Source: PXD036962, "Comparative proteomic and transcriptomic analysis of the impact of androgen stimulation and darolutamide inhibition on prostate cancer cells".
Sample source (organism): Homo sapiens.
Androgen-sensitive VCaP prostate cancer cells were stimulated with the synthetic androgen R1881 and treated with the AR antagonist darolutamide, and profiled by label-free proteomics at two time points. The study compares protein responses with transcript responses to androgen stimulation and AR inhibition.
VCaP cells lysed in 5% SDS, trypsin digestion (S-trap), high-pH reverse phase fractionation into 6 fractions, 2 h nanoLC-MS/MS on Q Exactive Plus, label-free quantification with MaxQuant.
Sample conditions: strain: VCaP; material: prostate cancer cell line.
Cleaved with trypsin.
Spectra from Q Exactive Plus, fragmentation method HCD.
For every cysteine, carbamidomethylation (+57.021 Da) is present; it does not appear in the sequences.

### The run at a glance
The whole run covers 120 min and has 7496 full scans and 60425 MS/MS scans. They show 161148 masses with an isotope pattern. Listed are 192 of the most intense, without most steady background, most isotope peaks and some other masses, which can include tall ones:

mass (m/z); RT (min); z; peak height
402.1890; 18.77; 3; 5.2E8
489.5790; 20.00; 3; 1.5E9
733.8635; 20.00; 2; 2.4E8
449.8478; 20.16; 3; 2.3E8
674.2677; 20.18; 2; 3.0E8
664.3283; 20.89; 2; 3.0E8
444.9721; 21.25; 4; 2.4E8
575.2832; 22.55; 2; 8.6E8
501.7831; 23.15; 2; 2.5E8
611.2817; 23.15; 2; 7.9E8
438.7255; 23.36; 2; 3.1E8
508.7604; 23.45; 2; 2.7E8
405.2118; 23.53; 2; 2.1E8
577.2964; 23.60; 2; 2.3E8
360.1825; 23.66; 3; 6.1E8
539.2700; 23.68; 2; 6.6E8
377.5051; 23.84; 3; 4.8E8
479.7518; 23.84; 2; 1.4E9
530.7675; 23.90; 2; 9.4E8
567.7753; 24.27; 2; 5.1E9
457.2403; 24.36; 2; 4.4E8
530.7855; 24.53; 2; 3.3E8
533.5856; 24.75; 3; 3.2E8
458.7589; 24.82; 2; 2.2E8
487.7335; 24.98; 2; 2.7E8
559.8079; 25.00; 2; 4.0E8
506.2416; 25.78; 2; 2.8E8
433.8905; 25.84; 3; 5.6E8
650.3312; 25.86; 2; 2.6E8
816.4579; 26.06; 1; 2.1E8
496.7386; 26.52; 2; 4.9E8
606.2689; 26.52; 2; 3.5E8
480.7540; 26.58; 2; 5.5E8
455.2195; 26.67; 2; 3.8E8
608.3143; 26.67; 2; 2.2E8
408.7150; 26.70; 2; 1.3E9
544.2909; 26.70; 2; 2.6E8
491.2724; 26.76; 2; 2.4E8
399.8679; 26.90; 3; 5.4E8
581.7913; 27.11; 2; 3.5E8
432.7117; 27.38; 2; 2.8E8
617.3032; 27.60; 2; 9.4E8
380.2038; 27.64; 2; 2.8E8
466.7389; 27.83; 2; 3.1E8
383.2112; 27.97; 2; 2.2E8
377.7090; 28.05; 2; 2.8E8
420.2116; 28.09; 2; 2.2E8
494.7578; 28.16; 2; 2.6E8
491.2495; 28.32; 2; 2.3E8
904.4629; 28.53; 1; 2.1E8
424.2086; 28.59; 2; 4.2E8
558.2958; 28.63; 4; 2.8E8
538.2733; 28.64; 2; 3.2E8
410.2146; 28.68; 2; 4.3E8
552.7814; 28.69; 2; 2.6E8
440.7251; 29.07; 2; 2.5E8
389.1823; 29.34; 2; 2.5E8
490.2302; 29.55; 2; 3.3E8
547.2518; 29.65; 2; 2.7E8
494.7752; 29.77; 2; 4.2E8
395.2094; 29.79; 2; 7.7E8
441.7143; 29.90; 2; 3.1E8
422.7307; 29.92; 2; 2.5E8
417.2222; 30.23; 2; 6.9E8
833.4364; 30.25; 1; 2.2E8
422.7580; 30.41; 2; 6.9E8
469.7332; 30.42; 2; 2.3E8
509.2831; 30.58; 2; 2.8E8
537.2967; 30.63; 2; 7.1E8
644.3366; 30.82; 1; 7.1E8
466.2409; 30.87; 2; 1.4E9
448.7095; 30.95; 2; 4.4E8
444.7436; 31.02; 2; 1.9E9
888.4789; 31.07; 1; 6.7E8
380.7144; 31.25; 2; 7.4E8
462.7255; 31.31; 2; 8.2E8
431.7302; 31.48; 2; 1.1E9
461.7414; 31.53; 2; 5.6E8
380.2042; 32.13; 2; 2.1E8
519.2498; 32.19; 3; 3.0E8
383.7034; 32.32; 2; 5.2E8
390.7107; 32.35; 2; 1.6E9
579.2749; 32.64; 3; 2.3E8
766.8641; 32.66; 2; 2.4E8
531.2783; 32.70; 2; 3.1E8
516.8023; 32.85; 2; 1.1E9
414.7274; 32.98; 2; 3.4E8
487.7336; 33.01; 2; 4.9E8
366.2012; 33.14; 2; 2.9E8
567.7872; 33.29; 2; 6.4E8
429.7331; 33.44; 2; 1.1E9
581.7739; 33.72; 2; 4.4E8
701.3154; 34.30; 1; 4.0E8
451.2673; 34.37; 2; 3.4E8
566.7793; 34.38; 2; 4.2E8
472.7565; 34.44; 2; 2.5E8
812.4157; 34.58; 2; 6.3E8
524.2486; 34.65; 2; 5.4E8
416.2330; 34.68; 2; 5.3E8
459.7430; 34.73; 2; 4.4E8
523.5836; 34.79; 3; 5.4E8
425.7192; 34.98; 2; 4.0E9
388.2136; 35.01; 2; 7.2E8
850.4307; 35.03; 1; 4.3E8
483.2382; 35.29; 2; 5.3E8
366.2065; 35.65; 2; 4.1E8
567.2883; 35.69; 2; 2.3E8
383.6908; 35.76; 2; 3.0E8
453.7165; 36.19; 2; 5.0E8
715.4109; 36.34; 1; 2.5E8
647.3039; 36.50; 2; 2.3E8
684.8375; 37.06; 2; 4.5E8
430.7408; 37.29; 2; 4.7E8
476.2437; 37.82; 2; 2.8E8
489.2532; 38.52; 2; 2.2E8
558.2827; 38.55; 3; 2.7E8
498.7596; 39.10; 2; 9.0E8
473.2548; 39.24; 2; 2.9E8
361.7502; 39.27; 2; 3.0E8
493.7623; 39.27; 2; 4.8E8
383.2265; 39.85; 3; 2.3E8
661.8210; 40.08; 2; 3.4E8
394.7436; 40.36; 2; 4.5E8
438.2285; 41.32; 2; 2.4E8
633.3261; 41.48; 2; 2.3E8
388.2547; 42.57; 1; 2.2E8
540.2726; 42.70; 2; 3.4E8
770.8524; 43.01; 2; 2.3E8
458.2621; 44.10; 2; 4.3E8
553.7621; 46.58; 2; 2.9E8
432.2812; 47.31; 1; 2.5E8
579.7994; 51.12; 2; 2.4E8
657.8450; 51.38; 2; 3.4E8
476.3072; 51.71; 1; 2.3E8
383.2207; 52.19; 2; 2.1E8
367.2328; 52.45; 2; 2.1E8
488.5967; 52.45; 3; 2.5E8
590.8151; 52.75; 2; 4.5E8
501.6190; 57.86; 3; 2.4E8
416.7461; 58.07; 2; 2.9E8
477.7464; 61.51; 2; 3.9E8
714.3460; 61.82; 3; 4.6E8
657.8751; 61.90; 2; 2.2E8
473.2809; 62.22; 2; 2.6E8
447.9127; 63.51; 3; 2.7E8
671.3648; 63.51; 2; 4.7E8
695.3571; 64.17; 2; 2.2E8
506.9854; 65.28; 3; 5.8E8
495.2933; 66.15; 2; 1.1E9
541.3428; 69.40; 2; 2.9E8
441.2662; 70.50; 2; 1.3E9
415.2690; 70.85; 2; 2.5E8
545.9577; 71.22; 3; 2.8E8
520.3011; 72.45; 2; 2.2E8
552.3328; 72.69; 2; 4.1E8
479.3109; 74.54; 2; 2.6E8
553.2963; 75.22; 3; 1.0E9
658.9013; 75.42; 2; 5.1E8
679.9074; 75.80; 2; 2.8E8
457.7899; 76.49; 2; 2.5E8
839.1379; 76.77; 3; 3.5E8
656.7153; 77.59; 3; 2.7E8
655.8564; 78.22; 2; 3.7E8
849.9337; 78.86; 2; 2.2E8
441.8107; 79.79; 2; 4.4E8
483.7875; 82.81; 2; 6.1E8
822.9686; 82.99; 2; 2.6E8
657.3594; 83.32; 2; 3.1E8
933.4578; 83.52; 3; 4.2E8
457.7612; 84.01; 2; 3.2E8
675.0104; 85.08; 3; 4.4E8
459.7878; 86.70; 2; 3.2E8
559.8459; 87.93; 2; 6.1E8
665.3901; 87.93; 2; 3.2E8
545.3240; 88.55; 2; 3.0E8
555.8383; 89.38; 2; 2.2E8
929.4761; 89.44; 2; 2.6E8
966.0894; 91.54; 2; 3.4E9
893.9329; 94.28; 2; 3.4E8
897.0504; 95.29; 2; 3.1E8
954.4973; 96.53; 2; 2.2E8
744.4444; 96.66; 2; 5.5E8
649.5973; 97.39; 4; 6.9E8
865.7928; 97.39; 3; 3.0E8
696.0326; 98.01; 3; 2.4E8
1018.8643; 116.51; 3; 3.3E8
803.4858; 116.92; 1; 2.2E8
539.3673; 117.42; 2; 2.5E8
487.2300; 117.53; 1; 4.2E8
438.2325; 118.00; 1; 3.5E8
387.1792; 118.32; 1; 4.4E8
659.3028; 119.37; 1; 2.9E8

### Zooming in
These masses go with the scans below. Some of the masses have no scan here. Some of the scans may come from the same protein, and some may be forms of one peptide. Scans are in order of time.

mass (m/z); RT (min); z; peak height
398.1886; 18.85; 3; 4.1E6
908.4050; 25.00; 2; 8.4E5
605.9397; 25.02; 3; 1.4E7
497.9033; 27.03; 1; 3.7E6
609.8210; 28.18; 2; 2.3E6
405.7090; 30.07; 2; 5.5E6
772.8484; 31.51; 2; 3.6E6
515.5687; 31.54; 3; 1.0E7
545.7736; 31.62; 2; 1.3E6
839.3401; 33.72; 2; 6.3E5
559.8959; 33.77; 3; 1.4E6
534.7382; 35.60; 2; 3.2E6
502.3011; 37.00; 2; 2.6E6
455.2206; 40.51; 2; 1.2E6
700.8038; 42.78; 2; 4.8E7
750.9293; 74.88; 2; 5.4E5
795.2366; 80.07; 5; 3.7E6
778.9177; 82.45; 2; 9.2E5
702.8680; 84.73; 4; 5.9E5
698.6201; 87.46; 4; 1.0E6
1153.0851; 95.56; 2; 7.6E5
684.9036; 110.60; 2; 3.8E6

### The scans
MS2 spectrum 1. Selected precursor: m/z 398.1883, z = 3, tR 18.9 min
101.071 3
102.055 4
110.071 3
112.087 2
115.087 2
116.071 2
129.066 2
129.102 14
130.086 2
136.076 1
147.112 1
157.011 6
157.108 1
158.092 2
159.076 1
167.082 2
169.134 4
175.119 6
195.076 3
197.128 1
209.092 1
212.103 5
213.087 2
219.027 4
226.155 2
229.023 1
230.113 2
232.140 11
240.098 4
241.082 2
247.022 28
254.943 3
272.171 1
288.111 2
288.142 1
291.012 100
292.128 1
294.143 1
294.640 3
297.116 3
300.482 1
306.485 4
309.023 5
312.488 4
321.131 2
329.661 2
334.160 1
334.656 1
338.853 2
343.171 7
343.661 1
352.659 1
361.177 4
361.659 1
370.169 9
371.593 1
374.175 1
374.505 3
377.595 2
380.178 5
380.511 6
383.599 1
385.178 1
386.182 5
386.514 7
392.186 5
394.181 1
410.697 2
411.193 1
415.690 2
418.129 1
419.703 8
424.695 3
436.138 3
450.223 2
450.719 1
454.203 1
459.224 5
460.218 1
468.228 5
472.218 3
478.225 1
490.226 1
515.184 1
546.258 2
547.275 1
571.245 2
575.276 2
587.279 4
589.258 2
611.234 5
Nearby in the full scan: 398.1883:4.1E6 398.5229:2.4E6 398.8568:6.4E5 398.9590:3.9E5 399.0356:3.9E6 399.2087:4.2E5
Ion assignments: 102.055: E immonium, 112.087: R-NH3 immonium, 157.108: y(1)-H2O, 158.092: y(1)-NH3, 175.119: y(1), 232.140: y(2), 294.143: y(5)^2, 329.661: y(6)^2, 343.171: y(3)-H2O, 392.186: p-H2O^3, 472.218: y(4)-H2O, 490.226: y(4), 587.279: y(5)
Possible identities:
- VAFCGAPEEGR 90%
Source protein: Aldehyde dehydrogenase family 16 member A1 (ALDH16A1, Q8IZ83)

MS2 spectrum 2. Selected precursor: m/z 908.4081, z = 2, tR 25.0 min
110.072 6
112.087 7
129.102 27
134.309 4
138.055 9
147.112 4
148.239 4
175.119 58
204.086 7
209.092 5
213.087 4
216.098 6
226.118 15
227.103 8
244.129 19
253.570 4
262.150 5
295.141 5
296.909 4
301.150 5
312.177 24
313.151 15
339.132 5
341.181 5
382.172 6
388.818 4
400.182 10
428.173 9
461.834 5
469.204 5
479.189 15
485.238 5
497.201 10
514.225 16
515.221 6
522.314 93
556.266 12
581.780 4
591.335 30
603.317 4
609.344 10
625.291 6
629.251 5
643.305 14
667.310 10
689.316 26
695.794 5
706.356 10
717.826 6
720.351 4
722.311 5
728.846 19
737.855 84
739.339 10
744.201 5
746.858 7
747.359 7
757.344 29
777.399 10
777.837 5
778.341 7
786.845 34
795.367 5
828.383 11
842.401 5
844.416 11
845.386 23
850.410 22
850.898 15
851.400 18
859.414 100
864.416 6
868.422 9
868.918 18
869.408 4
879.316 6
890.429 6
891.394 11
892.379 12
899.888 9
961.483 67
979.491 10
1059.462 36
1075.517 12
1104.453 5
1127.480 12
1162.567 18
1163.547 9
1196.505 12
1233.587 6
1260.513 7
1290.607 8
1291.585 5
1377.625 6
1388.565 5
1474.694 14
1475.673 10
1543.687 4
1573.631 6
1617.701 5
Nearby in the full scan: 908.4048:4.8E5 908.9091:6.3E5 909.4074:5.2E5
Ion assignments: 110.072: H immonium, 112.087: R-NH3 immonium, 175.119: y(1), 213.087: internal DP, 216.098: internal SGA, 226.118: b(2)-H2O, 227.103: b(2)-NH3, 244.129: b(2), 312.177: y(2), 313.151: internal PSGA, 341.181: b(3), 400.182: internal PSGAS, 485.238: b(5), 514.225: internal PSGASN, 522.314: y(4), 556.266: b(6), 581.780: y(11)-H3PO4^2, 591.335: y(5)-H3PO4, 625.291: b(7)-H2O, 643.305: b(7), 689.316: y(5), 706.356: y(6)-H3PO4, 737.855: y(15)-H3PO4^2, 739.339: b(8)-H2O, 757.344: b(8), 777.399: y(7)-H3PO4, 777.837: y(15)-H2O^2, 778.341: y(15)-NH3^2, 786.845: y(15)^2, 795.367: y(16)-H3PO4^2, 859.414: p-H3PO4^2, 864.416: y(8)-H3PO4, 899.888: p-NH3^2, 961.483: y(9)-H3PO4, 1059.462: y(9), 1075.517: y(10)-H3PO4, 1127.480: b(12), 1162.567: y(11)-H3PO4, 1196.505: b(13)-H3PO4, 1233.587: y(12)-H3PO4, 1290.607: y(13)-H3PO4, 1474.694: y(15)-H3PO4, 1543.687: b(16)-H3PO4
Possible identities:
- KDPSGASNPSADS[Phospho]PLHR 99%
Source protein: Hepatocyte nuclear factor 3-alpha (FOXA1, P55317)

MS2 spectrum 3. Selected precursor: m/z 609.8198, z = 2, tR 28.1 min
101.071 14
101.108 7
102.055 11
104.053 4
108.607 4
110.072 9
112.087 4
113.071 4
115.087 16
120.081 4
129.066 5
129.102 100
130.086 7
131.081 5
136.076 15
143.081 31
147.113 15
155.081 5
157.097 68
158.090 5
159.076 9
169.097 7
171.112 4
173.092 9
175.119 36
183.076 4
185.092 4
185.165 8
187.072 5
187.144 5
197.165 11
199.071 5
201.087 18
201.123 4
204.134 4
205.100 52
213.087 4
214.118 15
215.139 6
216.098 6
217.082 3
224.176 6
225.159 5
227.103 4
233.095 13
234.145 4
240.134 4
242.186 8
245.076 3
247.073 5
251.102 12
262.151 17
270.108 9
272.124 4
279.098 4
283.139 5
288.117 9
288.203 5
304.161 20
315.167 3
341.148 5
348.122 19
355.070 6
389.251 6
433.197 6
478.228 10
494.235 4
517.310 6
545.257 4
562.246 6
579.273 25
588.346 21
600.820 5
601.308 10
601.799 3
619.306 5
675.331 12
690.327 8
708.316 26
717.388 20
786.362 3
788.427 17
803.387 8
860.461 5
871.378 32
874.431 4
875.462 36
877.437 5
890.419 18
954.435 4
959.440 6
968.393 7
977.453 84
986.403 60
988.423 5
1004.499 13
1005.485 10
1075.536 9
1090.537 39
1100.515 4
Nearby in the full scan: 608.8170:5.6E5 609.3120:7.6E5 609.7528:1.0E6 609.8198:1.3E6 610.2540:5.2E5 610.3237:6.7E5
Ion assignments: 101.071: Q immonium, 101.108: a(1), 102.055: E immonium, 112.087: R-NH3 immonium, 158.090: y(1)-NH3, 175.119: y(1), 224.176: b(2)-H2O, 225.159: b(2)-NH3, 242.186: b(2), 304.161: y(2), 562.246: y(4), 601.308: p-NH3^2, 675.331: y(5), 786.362: y(6)-NH3, 803.387: y(6), 890.419: y(7), 959.440: y(8)-H2O, 977.453: y(8), 1090.537: y(9)
Possible identities:
- KLSSQLEEER 99%
Source protein: CTTNBP2 N-terminal-like protein (CTTNBP2NL, Q9P2B4)
Likely interfering peptide: TMDYETSESR/2 at m/z 609.75, with 233.095: b(2), 262.151: y(2), 348.122: b(3), 478.228: y(4), 579.273: y(5), 708.316: y(6), 871.378: y(7), 986.403: y(8)

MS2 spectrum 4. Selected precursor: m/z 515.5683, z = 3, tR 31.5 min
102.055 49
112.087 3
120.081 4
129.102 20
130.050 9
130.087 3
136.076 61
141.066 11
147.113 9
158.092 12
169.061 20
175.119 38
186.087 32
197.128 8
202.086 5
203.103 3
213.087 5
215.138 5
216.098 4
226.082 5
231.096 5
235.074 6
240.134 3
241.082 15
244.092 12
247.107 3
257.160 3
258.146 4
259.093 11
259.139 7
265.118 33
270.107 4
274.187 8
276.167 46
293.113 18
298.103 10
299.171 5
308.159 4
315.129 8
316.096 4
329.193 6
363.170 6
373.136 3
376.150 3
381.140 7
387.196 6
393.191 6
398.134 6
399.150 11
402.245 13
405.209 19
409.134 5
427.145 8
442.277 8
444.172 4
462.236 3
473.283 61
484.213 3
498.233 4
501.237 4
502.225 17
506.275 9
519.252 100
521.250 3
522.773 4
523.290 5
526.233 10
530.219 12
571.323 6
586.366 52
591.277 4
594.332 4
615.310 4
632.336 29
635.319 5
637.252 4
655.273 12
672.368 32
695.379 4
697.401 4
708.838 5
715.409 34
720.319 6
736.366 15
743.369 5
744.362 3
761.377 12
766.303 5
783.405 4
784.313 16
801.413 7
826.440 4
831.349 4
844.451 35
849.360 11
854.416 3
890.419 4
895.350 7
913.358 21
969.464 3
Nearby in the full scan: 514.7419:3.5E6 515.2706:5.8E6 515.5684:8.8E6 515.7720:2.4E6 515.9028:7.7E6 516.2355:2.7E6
Ion assignments: 102.055: E immonium, 112.087: R-NH3 immonium, 136.076: Y immonium, 158.092: y(1)-NH3, 175.119: y(1), 259.139: y(2)-NH3, 276.167: y(2), 299.171: b(3)-CH4SO, 308.159: y(5)-NH3^2, 363.170: b(3), 387.196: y(3)-H2O, 405.209: y(3), 462.236: b(4)-CH4SO, 501.237: y(4)-H2O, 502.225: y(4)-NH3, 519.252: y(4), 526.233: b(4), 591.277: b(5)-CH4SO, 615.310: y(5)-NH3, 632.336: y(5), 655.273: b(5), 720.319: b(6)-CH4SO, 743.369: y(6)-H2O, 761.377: y(6), 766.303: b(6)-H2O, 784.313: b(6), 849.360: b(7)-CH4SO, 890.419: y(7), 895.350: b(7)-H2O, 913.358: b(7)
Possible identities:
- KSM[Oxidation]YEEEINETR 99%
Source protein: Lamin-B1 (LMNB1, P20700)

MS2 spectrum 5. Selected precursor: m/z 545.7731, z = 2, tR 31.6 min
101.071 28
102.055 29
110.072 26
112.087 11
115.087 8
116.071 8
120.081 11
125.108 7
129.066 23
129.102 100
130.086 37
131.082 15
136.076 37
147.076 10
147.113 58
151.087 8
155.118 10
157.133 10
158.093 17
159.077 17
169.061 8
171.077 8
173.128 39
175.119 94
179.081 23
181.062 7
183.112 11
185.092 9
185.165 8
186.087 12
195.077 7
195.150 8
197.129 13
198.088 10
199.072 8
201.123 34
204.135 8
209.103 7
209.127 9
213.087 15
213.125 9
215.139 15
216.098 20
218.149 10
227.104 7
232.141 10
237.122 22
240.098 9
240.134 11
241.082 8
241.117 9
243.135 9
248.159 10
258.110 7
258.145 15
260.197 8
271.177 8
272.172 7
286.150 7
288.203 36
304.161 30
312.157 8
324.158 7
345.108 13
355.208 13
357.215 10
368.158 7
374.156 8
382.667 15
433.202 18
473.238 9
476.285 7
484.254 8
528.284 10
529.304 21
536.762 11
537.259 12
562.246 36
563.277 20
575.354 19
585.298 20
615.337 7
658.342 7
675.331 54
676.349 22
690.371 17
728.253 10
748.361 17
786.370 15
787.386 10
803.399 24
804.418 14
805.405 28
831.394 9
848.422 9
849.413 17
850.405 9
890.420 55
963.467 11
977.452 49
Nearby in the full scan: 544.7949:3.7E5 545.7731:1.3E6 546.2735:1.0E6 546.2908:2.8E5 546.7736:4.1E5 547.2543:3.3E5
Relative to scan 3, the neutral mass is about 128.09 Da lighter. The peaks in common include that scan's y(1), y(2), y(4), y(5), y(7) and y(8).
Ion assignments: 101.071: Q immonium, 102.055: E immonium, 112.087: R-NH3 immonium, 158.093: y(1)-NH3, 173.128: a(2), 175.119: y(1), 183.112: b(2)-H2O, 201.123: b(2), 286.150: y(2)-H2O, 304.161: y(2), 433.202: y(3), 529.304: b(5), 536.762: p-H2O^2, 537.259: p-NH3^2, 562.246: y(4), 658.342: b(6), 675.331: y(5), 786.370: y(6)-NH3, 787.386: b(7), 890.420: y(7), 977.452: y(8)
Possible identities:
- LSSQLEEER 99%
Source protein: CTTNBP2 N-terminal-like protein (CTTNBP2NL, Q9P2B4)

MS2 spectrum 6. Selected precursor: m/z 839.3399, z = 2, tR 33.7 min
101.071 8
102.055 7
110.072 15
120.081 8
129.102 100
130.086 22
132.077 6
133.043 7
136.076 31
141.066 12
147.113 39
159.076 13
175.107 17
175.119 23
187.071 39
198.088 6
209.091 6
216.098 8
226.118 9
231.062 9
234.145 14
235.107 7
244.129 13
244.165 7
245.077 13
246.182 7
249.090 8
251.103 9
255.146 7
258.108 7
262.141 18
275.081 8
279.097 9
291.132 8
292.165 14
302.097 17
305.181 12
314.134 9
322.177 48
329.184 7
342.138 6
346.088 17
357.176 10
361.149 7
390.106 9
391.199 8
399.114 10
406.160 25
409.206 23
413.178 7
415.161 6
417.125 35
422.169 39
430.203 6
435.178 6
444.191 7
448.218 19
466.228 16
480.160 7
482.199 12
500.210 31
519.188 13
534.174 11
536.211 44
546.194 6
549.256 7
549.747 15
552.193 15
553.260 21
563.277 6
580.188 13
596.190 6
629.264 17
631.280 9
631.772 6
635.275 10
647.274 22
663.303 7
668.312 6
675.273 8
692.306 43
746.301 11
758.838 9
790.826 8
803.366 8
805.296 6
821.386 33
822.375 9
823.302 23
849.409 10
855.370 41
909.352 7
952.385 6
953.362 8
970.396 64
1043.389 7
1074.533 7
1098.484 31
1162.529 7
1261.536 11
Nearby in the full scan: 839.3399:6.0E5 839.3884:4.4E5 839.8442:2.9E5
Ion assignments: 129.102: y(1)-H2O, 130.086: y(1)-NH3, 133.043: C(cam) immonium, 136.076: Y immonium, 147.113: y(1), 159.076: a(2), 187.071: b(2), 231.062: internal DD, 244.129: y(2)-H2O, 251.103: internal DY-CO, 262.141: y(2), 275.081: internal NC, 279.097: internal DY, 292.165: internal YK, 302.097: b(3), 346.088: internal DDD, 390.106: internal NCD, 399.114: b(4)-H2O, 417.125: b(4), 422.169: y(3), 519.188: y(4)-NH3, 536.211: y(4), 549.747: y(9)^2, 552.193: a(5), 580.188: b(5), 631.280: y(10)^2, 635.275: y(5), 675.273: y(6)-NH3, 692.306: y(6), 746.301: y(12)^2, 805.296: b(7)-H2O, 823.302: b(7), 855.370: y(7), 952.385: y(8)-H2O, 953.362: y(8)-NH3, 970.396: y(8), 1043.389: b(9), 1098.484: y(9), 1261.536: y(10)
Possible identities:
- ADDDYKDYGVNCDK 99%
Source protein: Transcription elongation factor A protein 3 (TCEA3, O75764)

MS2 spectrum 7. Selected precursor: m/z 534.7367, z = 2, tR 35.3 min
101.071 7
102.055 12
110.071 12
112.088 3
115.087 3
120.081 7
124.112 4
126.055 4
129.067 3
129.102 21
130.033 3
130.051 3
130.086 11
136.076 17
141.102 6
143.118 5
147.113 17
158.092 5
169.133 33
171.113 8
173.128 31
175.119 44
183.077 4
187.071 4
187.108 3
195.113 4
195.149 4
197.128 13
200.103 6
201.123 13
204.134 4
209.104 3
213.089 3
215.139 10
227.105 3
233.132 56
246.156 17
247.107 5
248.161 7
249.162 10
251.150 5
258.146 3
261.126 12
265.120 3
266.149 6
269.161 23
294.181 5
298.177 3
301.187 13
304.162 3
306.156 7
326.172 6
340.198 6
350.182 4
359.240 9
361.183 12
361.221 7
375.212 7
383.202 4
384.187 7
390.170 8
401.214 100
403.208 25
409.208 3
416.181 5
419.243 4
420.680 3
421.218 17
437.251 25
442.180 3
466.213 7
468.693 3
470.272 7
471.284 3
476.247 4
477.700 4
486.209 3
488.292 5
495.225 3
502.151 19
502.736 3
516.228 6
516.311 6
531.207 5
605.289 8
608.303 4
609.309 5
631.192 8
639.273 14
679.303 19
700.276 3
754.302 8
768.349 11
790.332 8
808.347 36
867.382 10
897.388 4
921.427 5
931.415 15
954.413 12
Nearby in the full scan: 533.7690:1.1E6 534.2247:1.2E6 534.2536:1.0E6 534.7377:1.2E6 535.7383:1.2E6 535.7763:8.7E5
Ion assignments: 102.055: E immonium, 112.088: R-NH3 immonium, 136.076: Y immonium, 158.092: y(1)-NH3, 175.119: y(1), 197.128: b(2)-CH4SO, 233.132: a(2), 261.126: b(2), 304.162: y(2), 326.172: b(3)-CH4SO, 383.202: y(3)-H2O, 384.187: y(3)-NH3, 390.170: b(3), 401.214: y(3), 502.736: p-CH4SO^2, 679.303: y(5), 790.332: y(6)-H2O, 808.347: y(6), 921.427: y(7)
Possible identities:
- M[Oxidation]IEYDPER 99%
Source protein: H/ACA ribonucleoprotein complex subunit DKC1 (DKC1, O60832)

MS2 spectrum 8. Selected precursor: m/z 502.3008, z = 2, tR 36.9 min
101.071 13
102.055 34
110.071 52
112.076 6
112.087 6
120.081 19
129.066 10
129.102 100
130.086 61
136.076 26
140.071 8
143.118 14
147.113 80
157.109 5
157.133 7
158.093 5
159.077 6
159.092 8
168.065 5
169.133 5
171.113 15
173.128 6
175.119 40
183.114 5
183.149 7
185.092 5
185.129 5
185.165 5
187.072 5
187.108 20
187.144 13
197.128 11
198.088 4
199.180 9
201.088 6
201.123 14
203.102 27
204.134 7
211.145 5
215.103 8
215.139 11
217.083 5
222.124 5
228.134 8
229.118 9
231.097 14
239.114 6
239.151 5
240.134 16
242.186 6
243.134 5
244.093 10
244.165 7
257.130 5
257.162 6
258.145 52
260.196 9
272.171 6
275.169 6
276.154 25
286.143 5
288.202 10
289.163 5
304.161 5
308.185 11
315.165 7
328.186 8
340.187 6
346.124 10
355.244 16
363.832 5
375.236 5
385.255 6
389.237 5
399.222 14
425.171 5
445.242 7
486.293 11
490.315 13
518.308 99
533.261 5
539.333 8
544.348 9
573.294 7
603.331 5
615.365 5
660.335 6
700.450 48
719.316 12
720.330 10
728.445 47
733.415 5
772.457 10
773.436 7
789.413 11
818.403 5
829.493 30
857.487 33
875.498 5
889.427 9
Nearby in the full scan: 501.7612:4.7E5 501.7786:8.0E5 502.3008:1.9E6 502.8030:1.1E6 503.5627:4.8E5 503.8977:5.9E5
Ion assignments: 102.055: E immonium, 112.087: R-NH3 immonium, 129.102: y(1)-H2O, 130.086: y(1)-NH3, 136.076: Y immonium, 147.113: y(1), 239.151: b(2)-NH3, 258.145: y(2)-H2O, 276.154: y(2), 308.185: b(5)^2, 340.187: internal PLE, 355.244: b(3), 389.237: y(3), 486.293: y(4), 490.315: a(4), 518.308: b(4), 615.365: b(5), 700.450: a(6), 728.445: b(6), 829.493: y(7)-H2O, 857.487: b(7)
Possible identities:
- RVVYPLEK 99%
Source protein: H/ACA ribonucleoprotein complex subunit DKC1 (DKC1, O60832)

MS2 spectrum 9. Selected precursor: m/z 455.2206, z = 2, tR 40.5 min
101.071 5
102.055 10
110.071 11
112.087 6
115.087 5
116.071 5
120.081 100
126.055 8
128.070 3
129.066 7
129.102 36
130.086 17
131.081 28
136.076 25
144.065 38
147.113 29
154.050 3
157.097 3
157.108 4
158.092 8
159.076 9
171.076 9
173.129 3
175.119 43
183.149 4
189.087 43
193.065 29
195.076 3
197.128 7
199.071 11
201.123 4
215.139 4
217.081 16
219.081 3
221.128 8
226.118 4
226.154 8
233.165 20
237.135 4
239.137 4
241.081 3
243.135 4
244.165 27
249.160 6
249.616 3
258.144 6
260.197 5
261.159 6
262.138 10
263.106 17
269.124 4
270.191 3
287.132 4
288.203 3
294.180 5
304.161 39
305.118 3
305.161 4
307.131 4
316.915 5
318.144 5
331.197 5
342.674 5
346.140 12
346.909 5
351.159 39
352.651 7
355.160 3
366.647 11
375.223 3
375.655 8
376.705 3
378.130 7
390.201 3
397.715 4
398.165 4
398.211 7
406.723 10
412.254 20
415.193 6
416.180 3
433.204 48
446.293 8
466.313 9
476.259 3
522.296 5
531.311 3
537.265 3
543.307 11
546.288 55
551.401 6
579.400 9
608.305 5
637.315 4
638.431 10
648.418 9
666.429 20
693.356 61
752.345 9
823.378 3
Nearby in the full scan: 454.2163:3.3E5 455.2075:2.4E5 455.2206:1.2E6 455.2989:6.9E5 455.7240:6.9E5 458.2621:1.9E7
Ion assignments: 102.055: E immonium, 112.087: R-NH3 immonium, 120.081: F immonium, 157.108: y(1)-H2O, 158.092: y(1)-NH3, 175.119: y(1), 189.087: a(2), 199.071: b(2)-H2O, 217.081: b(2), 287.132: y(2)-NH3, 304.161: y(2), 346.140: b(3)-H2O, 390.201: internal FIE, 415.193: y(3)-H2O, 416.180: y(3)-NH3, 433.204: y(3), 546.288: y(4), 693.356: y(5)
Possible identities:
- DTFIEER 98%
Source protein: CTTNBP2 N-terminal-like protein (CTTNBP2NL, Q9P2B4)

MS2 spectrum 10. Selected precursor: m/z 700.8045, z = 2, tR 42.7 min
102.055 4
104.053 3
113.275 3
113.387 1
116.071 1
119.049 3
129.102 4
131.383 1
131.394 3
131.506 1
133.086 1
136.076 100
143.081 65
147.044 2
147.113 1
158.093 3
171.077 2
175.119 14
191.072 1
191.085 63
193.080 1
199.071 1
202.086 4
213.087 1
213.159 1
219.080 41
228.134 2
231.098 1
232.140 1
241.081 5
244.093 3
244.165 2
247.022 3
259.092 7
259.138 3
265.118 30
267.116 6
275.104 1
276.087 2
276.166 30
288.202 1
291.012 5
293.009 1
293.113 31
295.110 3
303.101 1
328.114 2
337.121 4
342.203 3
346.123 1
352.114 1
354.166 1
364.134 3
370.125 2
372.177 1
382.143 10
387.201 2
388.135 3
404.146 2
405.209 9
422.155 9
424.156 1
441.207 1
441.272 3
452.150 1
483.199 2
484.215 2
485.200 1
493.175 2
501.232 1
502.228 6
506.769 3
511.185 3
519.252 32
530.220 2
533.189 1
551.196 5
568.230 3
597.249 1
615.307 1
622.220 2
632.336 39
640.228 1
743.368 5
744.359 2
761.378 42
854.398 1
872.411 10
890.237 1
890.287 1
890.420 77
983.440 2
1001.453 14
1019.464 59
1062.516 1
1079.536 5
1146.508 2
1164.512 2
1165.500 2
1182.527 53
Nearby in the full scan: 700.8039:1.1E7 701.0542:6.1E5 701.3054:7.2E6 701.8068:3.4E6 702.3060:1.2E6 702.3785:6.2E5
Relative to scan 4, the neutral mass is about 144.09 Da lighter. Recurring here: that scan's y(1), y(2), y(3), y(4), y(5), y(6) and y(7). Moved by the same mass: that scan's b(3) to 219.080 (b(2) here), b(4) to 382.143 (b(3) here), b(5) to 511.185 (b(4) here), b(6) to 640.228 (b(5) here).
Ion assignments: 102.055: E immonium, 104.053: M immonium, 136.076: Y immonium, 158.093: y(1)-NH3, 175.119: y(1), 191.085: a(2), 213.087: internal ET-H2O, 219.080: b(2), 228.134: internal IN, 231.098: internal ET, 241.081: internal EE-H2O, 244.093: internal NE, 259.092: internal EE, 259.138: y(2)-NH3, 265.118: internal YE-CO, 267.116: internal MY-CO, 275.104: internal YE-H2O, 276.166: y(2), 293.113: internal YE, 295.110: internal MY, 354.166: internal EEI-H2O, 364.134: b(3)-H2O, 370.125: internal EEE-H2O, 372.177: internal EEI, 382.143: b(3), 387.201: y(3)-H2O, 388.135: internal EEE, 404.146: internal YEE-H2O, 405.209: y(3), 422.155: internal YEE, 424.156: internal MYE, 493.175: b(4)-H2O, 502.228: y(4)-NH3, 511.185: b(4), 519.252: y(4), 551.196: internal YEEE, 615.307: y(5)-NH3, 622.220: b(5)-H2O, 632.336: y(5), 640.228: b(5), 743.368: y(6)-H2O, 761.378: y(6), 872.411: y(7)-H2O, 890.420: y(7), 1001.453: y(8)-H2O, 1019.464: y(8), 1164.512: y(9)-H2O, 1165.500: y(9)-NH3, 1182.527: y(9)
Possible identities:
- SMYEEEINETR 99%
Source protein: Lamin-B1 (LMNB1, P20700)

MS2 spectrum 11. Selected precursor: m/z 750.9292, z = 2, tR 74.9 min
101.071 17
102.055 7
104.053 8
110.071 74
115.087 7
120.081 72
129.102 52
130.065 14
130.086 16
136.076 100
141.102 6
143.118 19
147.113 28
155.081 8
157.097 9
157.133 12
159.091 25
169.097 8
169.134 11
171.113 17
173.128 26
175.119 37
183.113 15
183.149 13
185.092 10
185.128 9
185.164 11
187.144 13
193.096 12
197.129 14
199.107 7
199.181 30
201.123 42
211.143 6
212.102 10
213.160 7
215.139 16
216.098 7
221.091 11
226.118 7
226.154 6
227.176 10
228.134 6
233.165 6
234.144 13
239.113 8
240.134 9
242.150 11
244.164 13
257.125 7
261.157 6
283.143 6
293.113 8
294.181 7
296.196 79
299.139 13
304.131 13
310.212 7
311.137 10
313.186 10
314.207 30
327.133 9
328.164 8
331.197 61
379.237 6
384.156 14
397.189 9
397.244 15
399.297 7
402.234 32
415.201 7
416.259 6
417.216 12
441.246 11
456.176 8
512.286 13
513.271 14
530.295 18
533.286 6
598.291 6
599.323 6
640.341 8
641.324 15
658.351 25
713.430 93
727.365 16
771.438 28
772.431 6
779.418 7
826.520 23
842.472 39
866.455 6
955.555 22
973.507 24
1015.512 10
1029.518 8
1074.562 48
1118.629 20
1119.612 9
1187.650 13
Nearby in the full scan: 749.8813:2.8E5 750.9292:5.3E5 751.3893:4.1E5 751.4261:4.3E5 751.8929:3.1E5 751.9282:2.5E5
Ion assignments: 101.071: Q immonium, 104.053: M immonium, 129.102: y(1)-H2O, 130.086: y(1)-NH3, 147.113: y(1), 173.128: a(2), 183.113: b(2)-H2O, 201.123: b(2), 234.144: y(2), 296.196: b(3)-H2O, 304.131: internal TMA, 313.186: y(3)-H2O, 314.207: b(3), 328.164: internal QQA, 331.197: y(3), 402.234: y(4), 417.216: internal ITMA, 441.246: internal AIQQ, 512.286: y(5)-H2O, 513.271: y(5)-NH3, 530.295: y(5), 640.341: y(6)-H2O, 641.324: y(6)-NH3, 658.351: y(6), 771.438: y(7), 842.472: y(8), 973.507: y(9), 1074.562: y(10), 1187.650: y(11)
Possible identities:
- ISLITMAIQQAPSK 99%
Source protein: Hepatocyte nuclear factor 3-alpha (FOXA1, P55317)

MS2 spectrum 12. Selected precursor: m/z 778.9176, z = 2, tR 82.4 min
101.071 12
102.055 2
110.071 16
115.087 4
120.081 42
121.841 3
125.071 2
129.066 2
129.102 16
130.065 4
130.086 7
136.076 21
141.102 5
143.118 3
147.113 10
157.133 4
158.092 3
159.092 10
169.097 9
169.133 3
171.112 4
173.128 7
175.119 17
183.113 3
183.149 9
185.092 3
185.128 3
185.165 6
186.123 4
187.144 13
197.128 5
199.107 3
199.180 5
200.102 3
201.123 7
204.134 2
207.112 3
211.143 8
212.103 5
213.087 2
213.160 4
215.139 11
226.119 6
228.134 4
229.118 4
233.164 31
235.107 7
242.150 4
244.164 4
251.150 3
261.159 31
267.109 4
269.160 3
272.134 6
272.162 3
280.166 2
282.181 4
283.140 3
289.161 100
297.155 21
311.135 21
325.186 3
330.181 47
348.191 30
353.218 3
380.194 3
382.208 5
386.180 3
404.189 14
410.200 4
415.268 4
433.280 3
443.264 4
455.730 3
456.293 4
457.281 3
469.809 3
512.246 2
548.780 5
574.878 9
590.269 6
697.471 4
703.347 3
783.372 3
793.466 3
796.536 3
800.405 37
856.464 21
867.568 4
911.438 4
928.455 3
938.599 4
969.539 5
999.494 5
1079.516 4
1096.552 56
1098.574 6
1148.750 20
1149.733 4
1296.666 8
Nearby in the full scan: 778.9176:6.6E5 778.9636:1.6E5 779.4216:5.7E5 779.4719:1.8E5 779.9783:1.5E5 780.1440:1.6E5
Ion assignments: 101.071: Q immonium, 120.081: F immonium, 141.102: internal PA-CO, 158.092: y(1)-NH3, 159.092: W immonium, 169.097: internal PA, 173.128: internal SL-CO, 175.119: y(1), 183.113: internal SL-H2O, 183.149: internal LP-CO, 200.102: internal AQ, 201.123: internal SL, 207.112: internal FS-CO, 211.143: internal LP, 226.119: internal QP, 233.164: a(2), 235.107: internal FS, 261.159: b(2), 272.134: y(2)-NH3, 282.181: internal LPA, 289.161: y(2), 297.155: internal PAQ, 330.181: b(3)-H2O, 348.191: b(3), 386.180: y(3)-H2O, 404.189: y(3), 443.264: b(4)-H2O, 512.246: internal PLWN[Deamidated], 548.780: y(9)^2, 590.269: y(4), 703.347: y(5), 783.372: y(6)-NH3, 800.405: y(6), 911.438: y(7)-NH3, 928.455: y(7), 999.494: y(8), 1079.516: y(9)-NH3, 1096.552: y(9), 1296.666: y(11)
Possible identities:
- LFSLPAQPLWN[Deamidated]NR 99%
Source protein: Double-strand-break repair protein rad21 homolog (RAD21, O60216)

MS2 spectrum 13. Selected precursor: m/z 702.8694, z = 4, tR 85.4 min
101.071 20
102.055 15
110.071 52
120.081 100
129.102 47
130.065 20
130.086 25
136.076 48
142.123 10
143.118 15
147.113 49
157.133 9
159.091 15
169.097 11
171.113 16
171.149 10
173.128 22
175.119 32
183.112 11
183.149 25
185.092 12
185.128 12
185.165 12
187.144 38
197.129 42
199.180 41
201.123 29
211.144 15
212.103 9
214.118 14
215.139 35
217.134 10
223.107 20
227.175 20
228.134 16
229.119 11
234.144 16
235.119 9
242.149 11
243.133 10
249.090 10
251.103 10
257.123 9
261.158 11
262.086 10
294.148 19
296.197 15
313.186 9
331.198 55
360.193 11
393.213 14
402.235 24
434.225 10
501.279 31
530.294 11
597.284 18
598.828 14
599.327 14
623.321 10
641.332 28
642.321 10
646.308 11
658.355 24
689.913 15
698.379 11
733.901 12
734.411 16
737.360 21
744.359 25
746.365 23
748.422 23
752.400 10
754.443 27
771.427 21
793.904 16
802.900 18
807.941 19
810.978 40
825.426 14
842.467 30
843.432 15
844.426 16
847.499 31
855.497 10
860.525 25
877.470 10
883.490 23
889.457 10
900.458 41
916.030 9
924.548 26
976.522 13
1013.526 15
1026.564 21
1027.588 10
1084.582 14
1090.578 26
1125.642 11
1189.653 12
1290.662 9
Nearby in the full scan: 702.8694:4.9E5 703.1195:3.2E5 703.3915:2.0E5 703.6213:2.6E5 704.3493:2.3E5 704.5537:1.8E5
Ion assignments: 101.071: Q immonium, 110.071: H immonium, 129.102: y(1)-H2O, 130.086: y(1)-NH3, 136.076: Y immonium, 147.113: y(1), 223.107: a(2), 234.144: y(2), 251.103: b(2), 313.186: y(3)-H2O, 331.198: y(3), 402.235: y(4), 530.294: y(5), 641.332: y(6)-NH3, 646.308: b(11)^2, 658.355: y(6), 737.360: b(13)-H2O^2, 746.365: b(13)^2, 771.427: y(7), 793.904: b(14)-H2O^2, 802.900: b(14)^2, 842.467: y(8)
Possible identities:
- SYPHAKPPYSYISLITM[Oxidation]AIQQAPSK with an M+1 precursor 99%
Source protein: Hepatocyte nuclear factor 3-alpha (FOXA1, P55317)

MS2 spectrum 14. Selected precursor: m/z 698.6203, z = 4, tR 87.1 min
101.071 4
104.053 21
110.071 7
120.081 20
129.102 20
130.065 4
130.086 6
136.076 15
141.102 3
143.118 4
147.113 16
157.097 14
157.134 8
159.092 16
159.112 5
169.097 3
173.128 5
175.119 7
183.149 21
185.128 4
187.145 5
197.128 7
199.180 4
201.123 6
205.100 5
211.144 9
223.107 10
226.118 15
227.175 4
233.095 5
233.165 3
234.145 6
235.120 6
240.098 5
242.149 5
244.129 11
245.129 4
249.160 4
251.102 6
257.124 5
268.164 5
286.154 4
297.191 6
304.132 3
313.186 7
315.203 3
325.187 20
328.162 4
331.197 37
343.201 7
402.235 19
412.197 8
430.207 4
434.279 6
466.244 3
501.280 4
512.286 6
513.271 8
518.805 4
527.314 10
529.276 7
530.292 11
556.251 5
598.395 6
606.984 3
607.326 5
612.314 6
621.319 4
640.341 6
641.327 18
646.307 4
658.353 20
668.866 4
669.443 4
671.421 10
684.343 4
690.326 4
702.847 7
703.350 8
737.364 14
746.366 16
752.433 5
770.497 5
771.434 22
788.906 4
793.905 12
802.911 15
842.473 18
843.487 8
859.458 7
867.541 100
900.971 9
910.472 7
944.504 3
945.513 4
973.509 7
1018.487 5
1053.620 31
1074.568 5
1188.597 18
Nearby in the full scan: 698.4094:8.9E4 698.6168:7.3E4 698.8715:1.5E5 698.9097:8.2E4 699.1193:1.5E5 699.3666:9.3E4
Against scan 11, the neutral mass is about 1290.61 Da heavier. The peaks in common include that scan's y(3), y(4), y(5), y(6), y(7), y(8), y(9) and y(10).
Ion assignments: 101.071: Q immonium, 104.053: M immonium, 110.071: H immonium, 129.102: y(1)-H2O, 130.086: y(1)-NH3, 136.076: Y immonium, 141.102: internal AP-CO, 147.113: y(1), 157.097: y(3)-H2O^2, 157.134: internal AI-CO, 169.097: internal AP, 173.128: internal IS-CO, 185.128: internal AI, 199.180: internal LI-CO, 201.123: internal IS, 223.107: a(2), 227.175: internal LI, 233.095: b(2)-H2O, 234.145: y(2), 235.120: internal PH, 242.149: internal IQ, 251.102: b(2), 257.124: internal QQ, 297.191: internal AKP, 304.132: internal TMA, 313.186: y(3)-H2O, 328.162: internal QQA, 331.197: y(3), 402.235: y(4), 512.286: y(5)-H2O, 513.271: y(5)-NH3, 529.276: y(10)-NH3^2, 530.292: y(5), 556.251: b(5), 606.984: b(16)^3, 640.341: y(6)-H2O, 641.327: y(6)-NH3, 646.307: b(11)^2, 658.353: y(6), 684.343: b(6), 702.847: b(12)^2, 703.350: b(12)^2 13C, 737.364: b(13)-H2O^2, 746.366: b(13)^2, 771.434: y(7), 793.905: b(14)-H2O^2, 802.911: b(14)^2, 842.473: y(8), 859.458: b(15)^2, 900.971: b(16)-H2O^2, 973.509: y(9), 1074.568: y(10)
Possible identities:
- SYPHAKPPYSYISLITMAIQQAPSK 99%
Source protein: Hepatocyte nuclear factor 3-alpha (FOXA1, P55317)

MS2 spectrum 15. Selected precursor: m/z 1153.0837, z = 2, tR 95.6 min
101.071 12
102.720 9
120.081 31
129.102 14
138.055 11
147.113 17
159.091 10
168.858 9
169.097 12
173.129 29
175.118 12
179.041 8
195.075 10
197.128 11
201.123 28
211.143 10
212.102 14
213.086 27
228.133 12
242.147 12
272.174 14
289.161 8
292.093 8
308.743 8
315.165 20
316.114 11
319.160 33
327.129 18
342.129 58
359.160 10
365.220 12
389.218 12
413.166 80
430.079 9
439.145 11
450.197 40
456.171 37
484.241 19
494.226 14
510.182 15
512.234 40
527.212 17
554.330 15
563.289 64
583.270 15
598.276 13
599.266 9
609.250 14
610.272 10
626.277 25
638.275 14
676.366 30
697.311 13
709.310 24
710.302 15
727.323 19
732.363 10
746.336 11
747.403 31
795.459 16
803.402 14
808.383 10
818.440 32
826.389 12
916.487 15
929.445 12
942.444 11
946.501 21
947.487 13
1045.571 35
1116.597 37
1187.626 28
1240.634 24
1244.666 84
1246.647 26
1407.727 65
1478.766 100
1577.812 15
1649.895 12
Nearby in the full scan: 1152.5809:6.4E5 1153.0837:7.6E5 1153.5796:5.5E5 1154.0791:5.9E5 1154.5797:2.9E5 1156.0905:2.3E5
Ion assignments: -
Possible identities: unassigned

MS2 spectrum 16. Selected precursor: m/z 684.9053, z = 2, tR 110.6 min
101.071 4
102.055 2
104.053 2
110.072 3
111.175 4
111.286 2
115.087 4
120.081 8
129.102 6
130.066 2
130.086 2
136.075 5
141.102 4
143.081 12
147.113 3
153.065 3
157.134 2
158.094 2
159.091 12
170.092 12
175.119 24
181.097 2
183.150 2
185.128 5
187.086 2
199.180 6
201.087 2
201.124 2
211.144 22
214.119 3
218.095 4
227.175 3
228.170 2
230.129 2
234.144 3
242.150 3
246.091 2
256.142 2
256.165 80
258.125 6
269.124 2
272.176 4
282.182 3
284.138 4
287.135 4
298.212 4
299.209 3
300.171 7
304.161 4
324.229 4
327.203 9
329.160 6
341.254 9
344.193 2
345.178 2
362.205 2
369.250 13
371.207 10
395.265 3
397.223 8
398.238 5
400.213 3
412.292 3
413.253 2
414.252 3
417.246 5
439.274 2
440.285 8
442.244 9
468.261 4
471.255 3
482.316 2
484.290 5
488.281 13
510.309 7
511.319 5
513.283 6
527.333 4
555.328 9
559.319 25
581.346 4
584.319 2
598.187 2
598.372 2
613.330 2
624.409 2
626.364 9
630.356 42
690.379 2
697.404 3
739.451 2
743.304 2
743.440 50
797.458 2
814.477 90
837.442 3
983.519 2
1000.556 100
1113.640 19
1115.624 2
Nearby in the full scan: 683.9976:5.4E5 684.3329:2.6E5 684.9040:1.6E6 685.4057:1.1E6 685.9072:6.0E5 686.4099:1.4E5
Ion assignments: 102.055: E immonium, 115.087: a(2), 143.081: b(2), 157.134: internal AL-CO, 158.094: y(1)-NH3, 159.091: W immonium, 175.119: y(1), 185.128: internal AL, 199.180: internal LL-CO, 214.119: internal AAA, 227.175: internal LL, 228.170: a(3), 230.129: internal WA-CO, 256.165: b(3), 258.125: internal WA, 272.176: internal LW-CO, 287.135: y(2)-NH3, 298.212: internal ALL, 300.171: internal LW, 304.161: y(2), 327.203: internal ALAA, 341.254: a(4), 369.250: b(4), 371.207: internal LWA, 413.253: internal LLW, 417.246: y(3), 442.244: internal WALA, 471.255: y(4)-NH3, 484.290: internal ALLW, 488.281: y(4), 527.333: a(5), 555.328: b(5), 559.319: y(5), 598.372: a(6), 613.330: y(6)-NH3, 626.364: b(6), 630.356: y(6), 739.451: b(7), 743.440: y(7), 797.458: y(8)-NH3, 814.477: y(8), 1000.556: y(9), 1113.640: y(10)
Possible identities:
- AALLWALAAALER 99%
Source protein: Aldehyde dehydrogenase family 16 member A1 (ALDH16A1, Q8IZ83)

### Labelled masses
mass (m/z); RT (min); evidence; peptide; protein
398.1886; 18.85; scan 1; VAFCGAPEEGR; ALDH16A1
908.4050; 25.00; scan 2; KDPSGASNPSADS[Phospho]PLHR; FOXA1
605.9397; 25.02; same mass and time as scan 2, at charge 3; KDPSGASNPSADS[Phospho]PLHR; FOXA1
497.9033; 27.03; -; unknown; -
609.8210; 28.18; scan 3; KLSSQLEEER; CTTNBP2NL
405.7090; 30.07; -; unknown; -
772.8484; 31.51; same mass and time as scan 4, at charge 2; KSM[Oxidation]YEEEINETR; LMNB1
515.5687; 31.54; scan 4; KSM[Oxidation]YEEEINETR; LMNB1
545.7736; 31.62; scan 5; LSSQLEEER; CTTNBP2NL
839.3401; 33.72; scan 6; ADDDYKDYGVNCDK; TCEA3
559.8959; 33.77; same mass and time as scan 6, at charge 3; ADDDYKDYGVNCDK; TCEA3
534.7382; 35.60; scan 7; M[Oxidation]IEYDPER; DKC1
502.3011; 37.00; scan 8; RVVYPLEK; DKC1
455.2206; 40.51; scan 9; DTFIEER; CTTNBP2NL
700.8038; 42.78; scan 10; SMYEEEINETR; LMNB1
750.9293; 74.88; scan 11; ISLITMAIQQAPSK; FOXA1
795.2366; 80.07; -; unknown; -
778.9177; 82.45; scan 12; LFSLPAQPLWN[Deamidated]NR; RAD21
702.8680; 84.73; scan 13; SYPHAKPPYSYISLITM[Oxidation]AIQQAPSK with an M+1 precursor; FOXA1
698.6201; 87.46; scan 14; SYPHAKPPYSYISLITMAIQQAPSK; FOXA1
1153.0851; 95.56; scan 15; unknown; -
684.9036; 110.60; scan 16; AALLWALAAALER; ALDH16A1

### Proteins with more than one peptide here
- Scans 1 and 16: 2 peptides of Aldehyde dehydrogenase family 16 member A1 (ALDH16A1, Q8IZ83). These scans cover residues 246-256 and 589-601 of its 802 residues.
- Scans 2, 11, 13 and 14: 3 peptides of Hepatocyte nuclear factor 3-alpha (FOXA1, P55317). These scans cover residues 165-189 and 295-311 of its 472 residues.
- Scans 3, 5 and 9: 3 peptides of CTTNBP2 N-terminal-like protein (CTTNBP2NL, Q9P2B4). These scans cover residues 38-44 and 163-172 of its 639 residues.
- Scans 4 and 10: 2 peptides of Lamin-B1 (LMNB1, P20700). These scans cover residues 209-220 of its 586 residues.
- Scans 7 and 8: 2 peptides of H/ACA ribonucleoprotein complex subunit DKC1 (DKC1, O60832). These scans cover residues 204-211 and 284-291 of its 514 residues.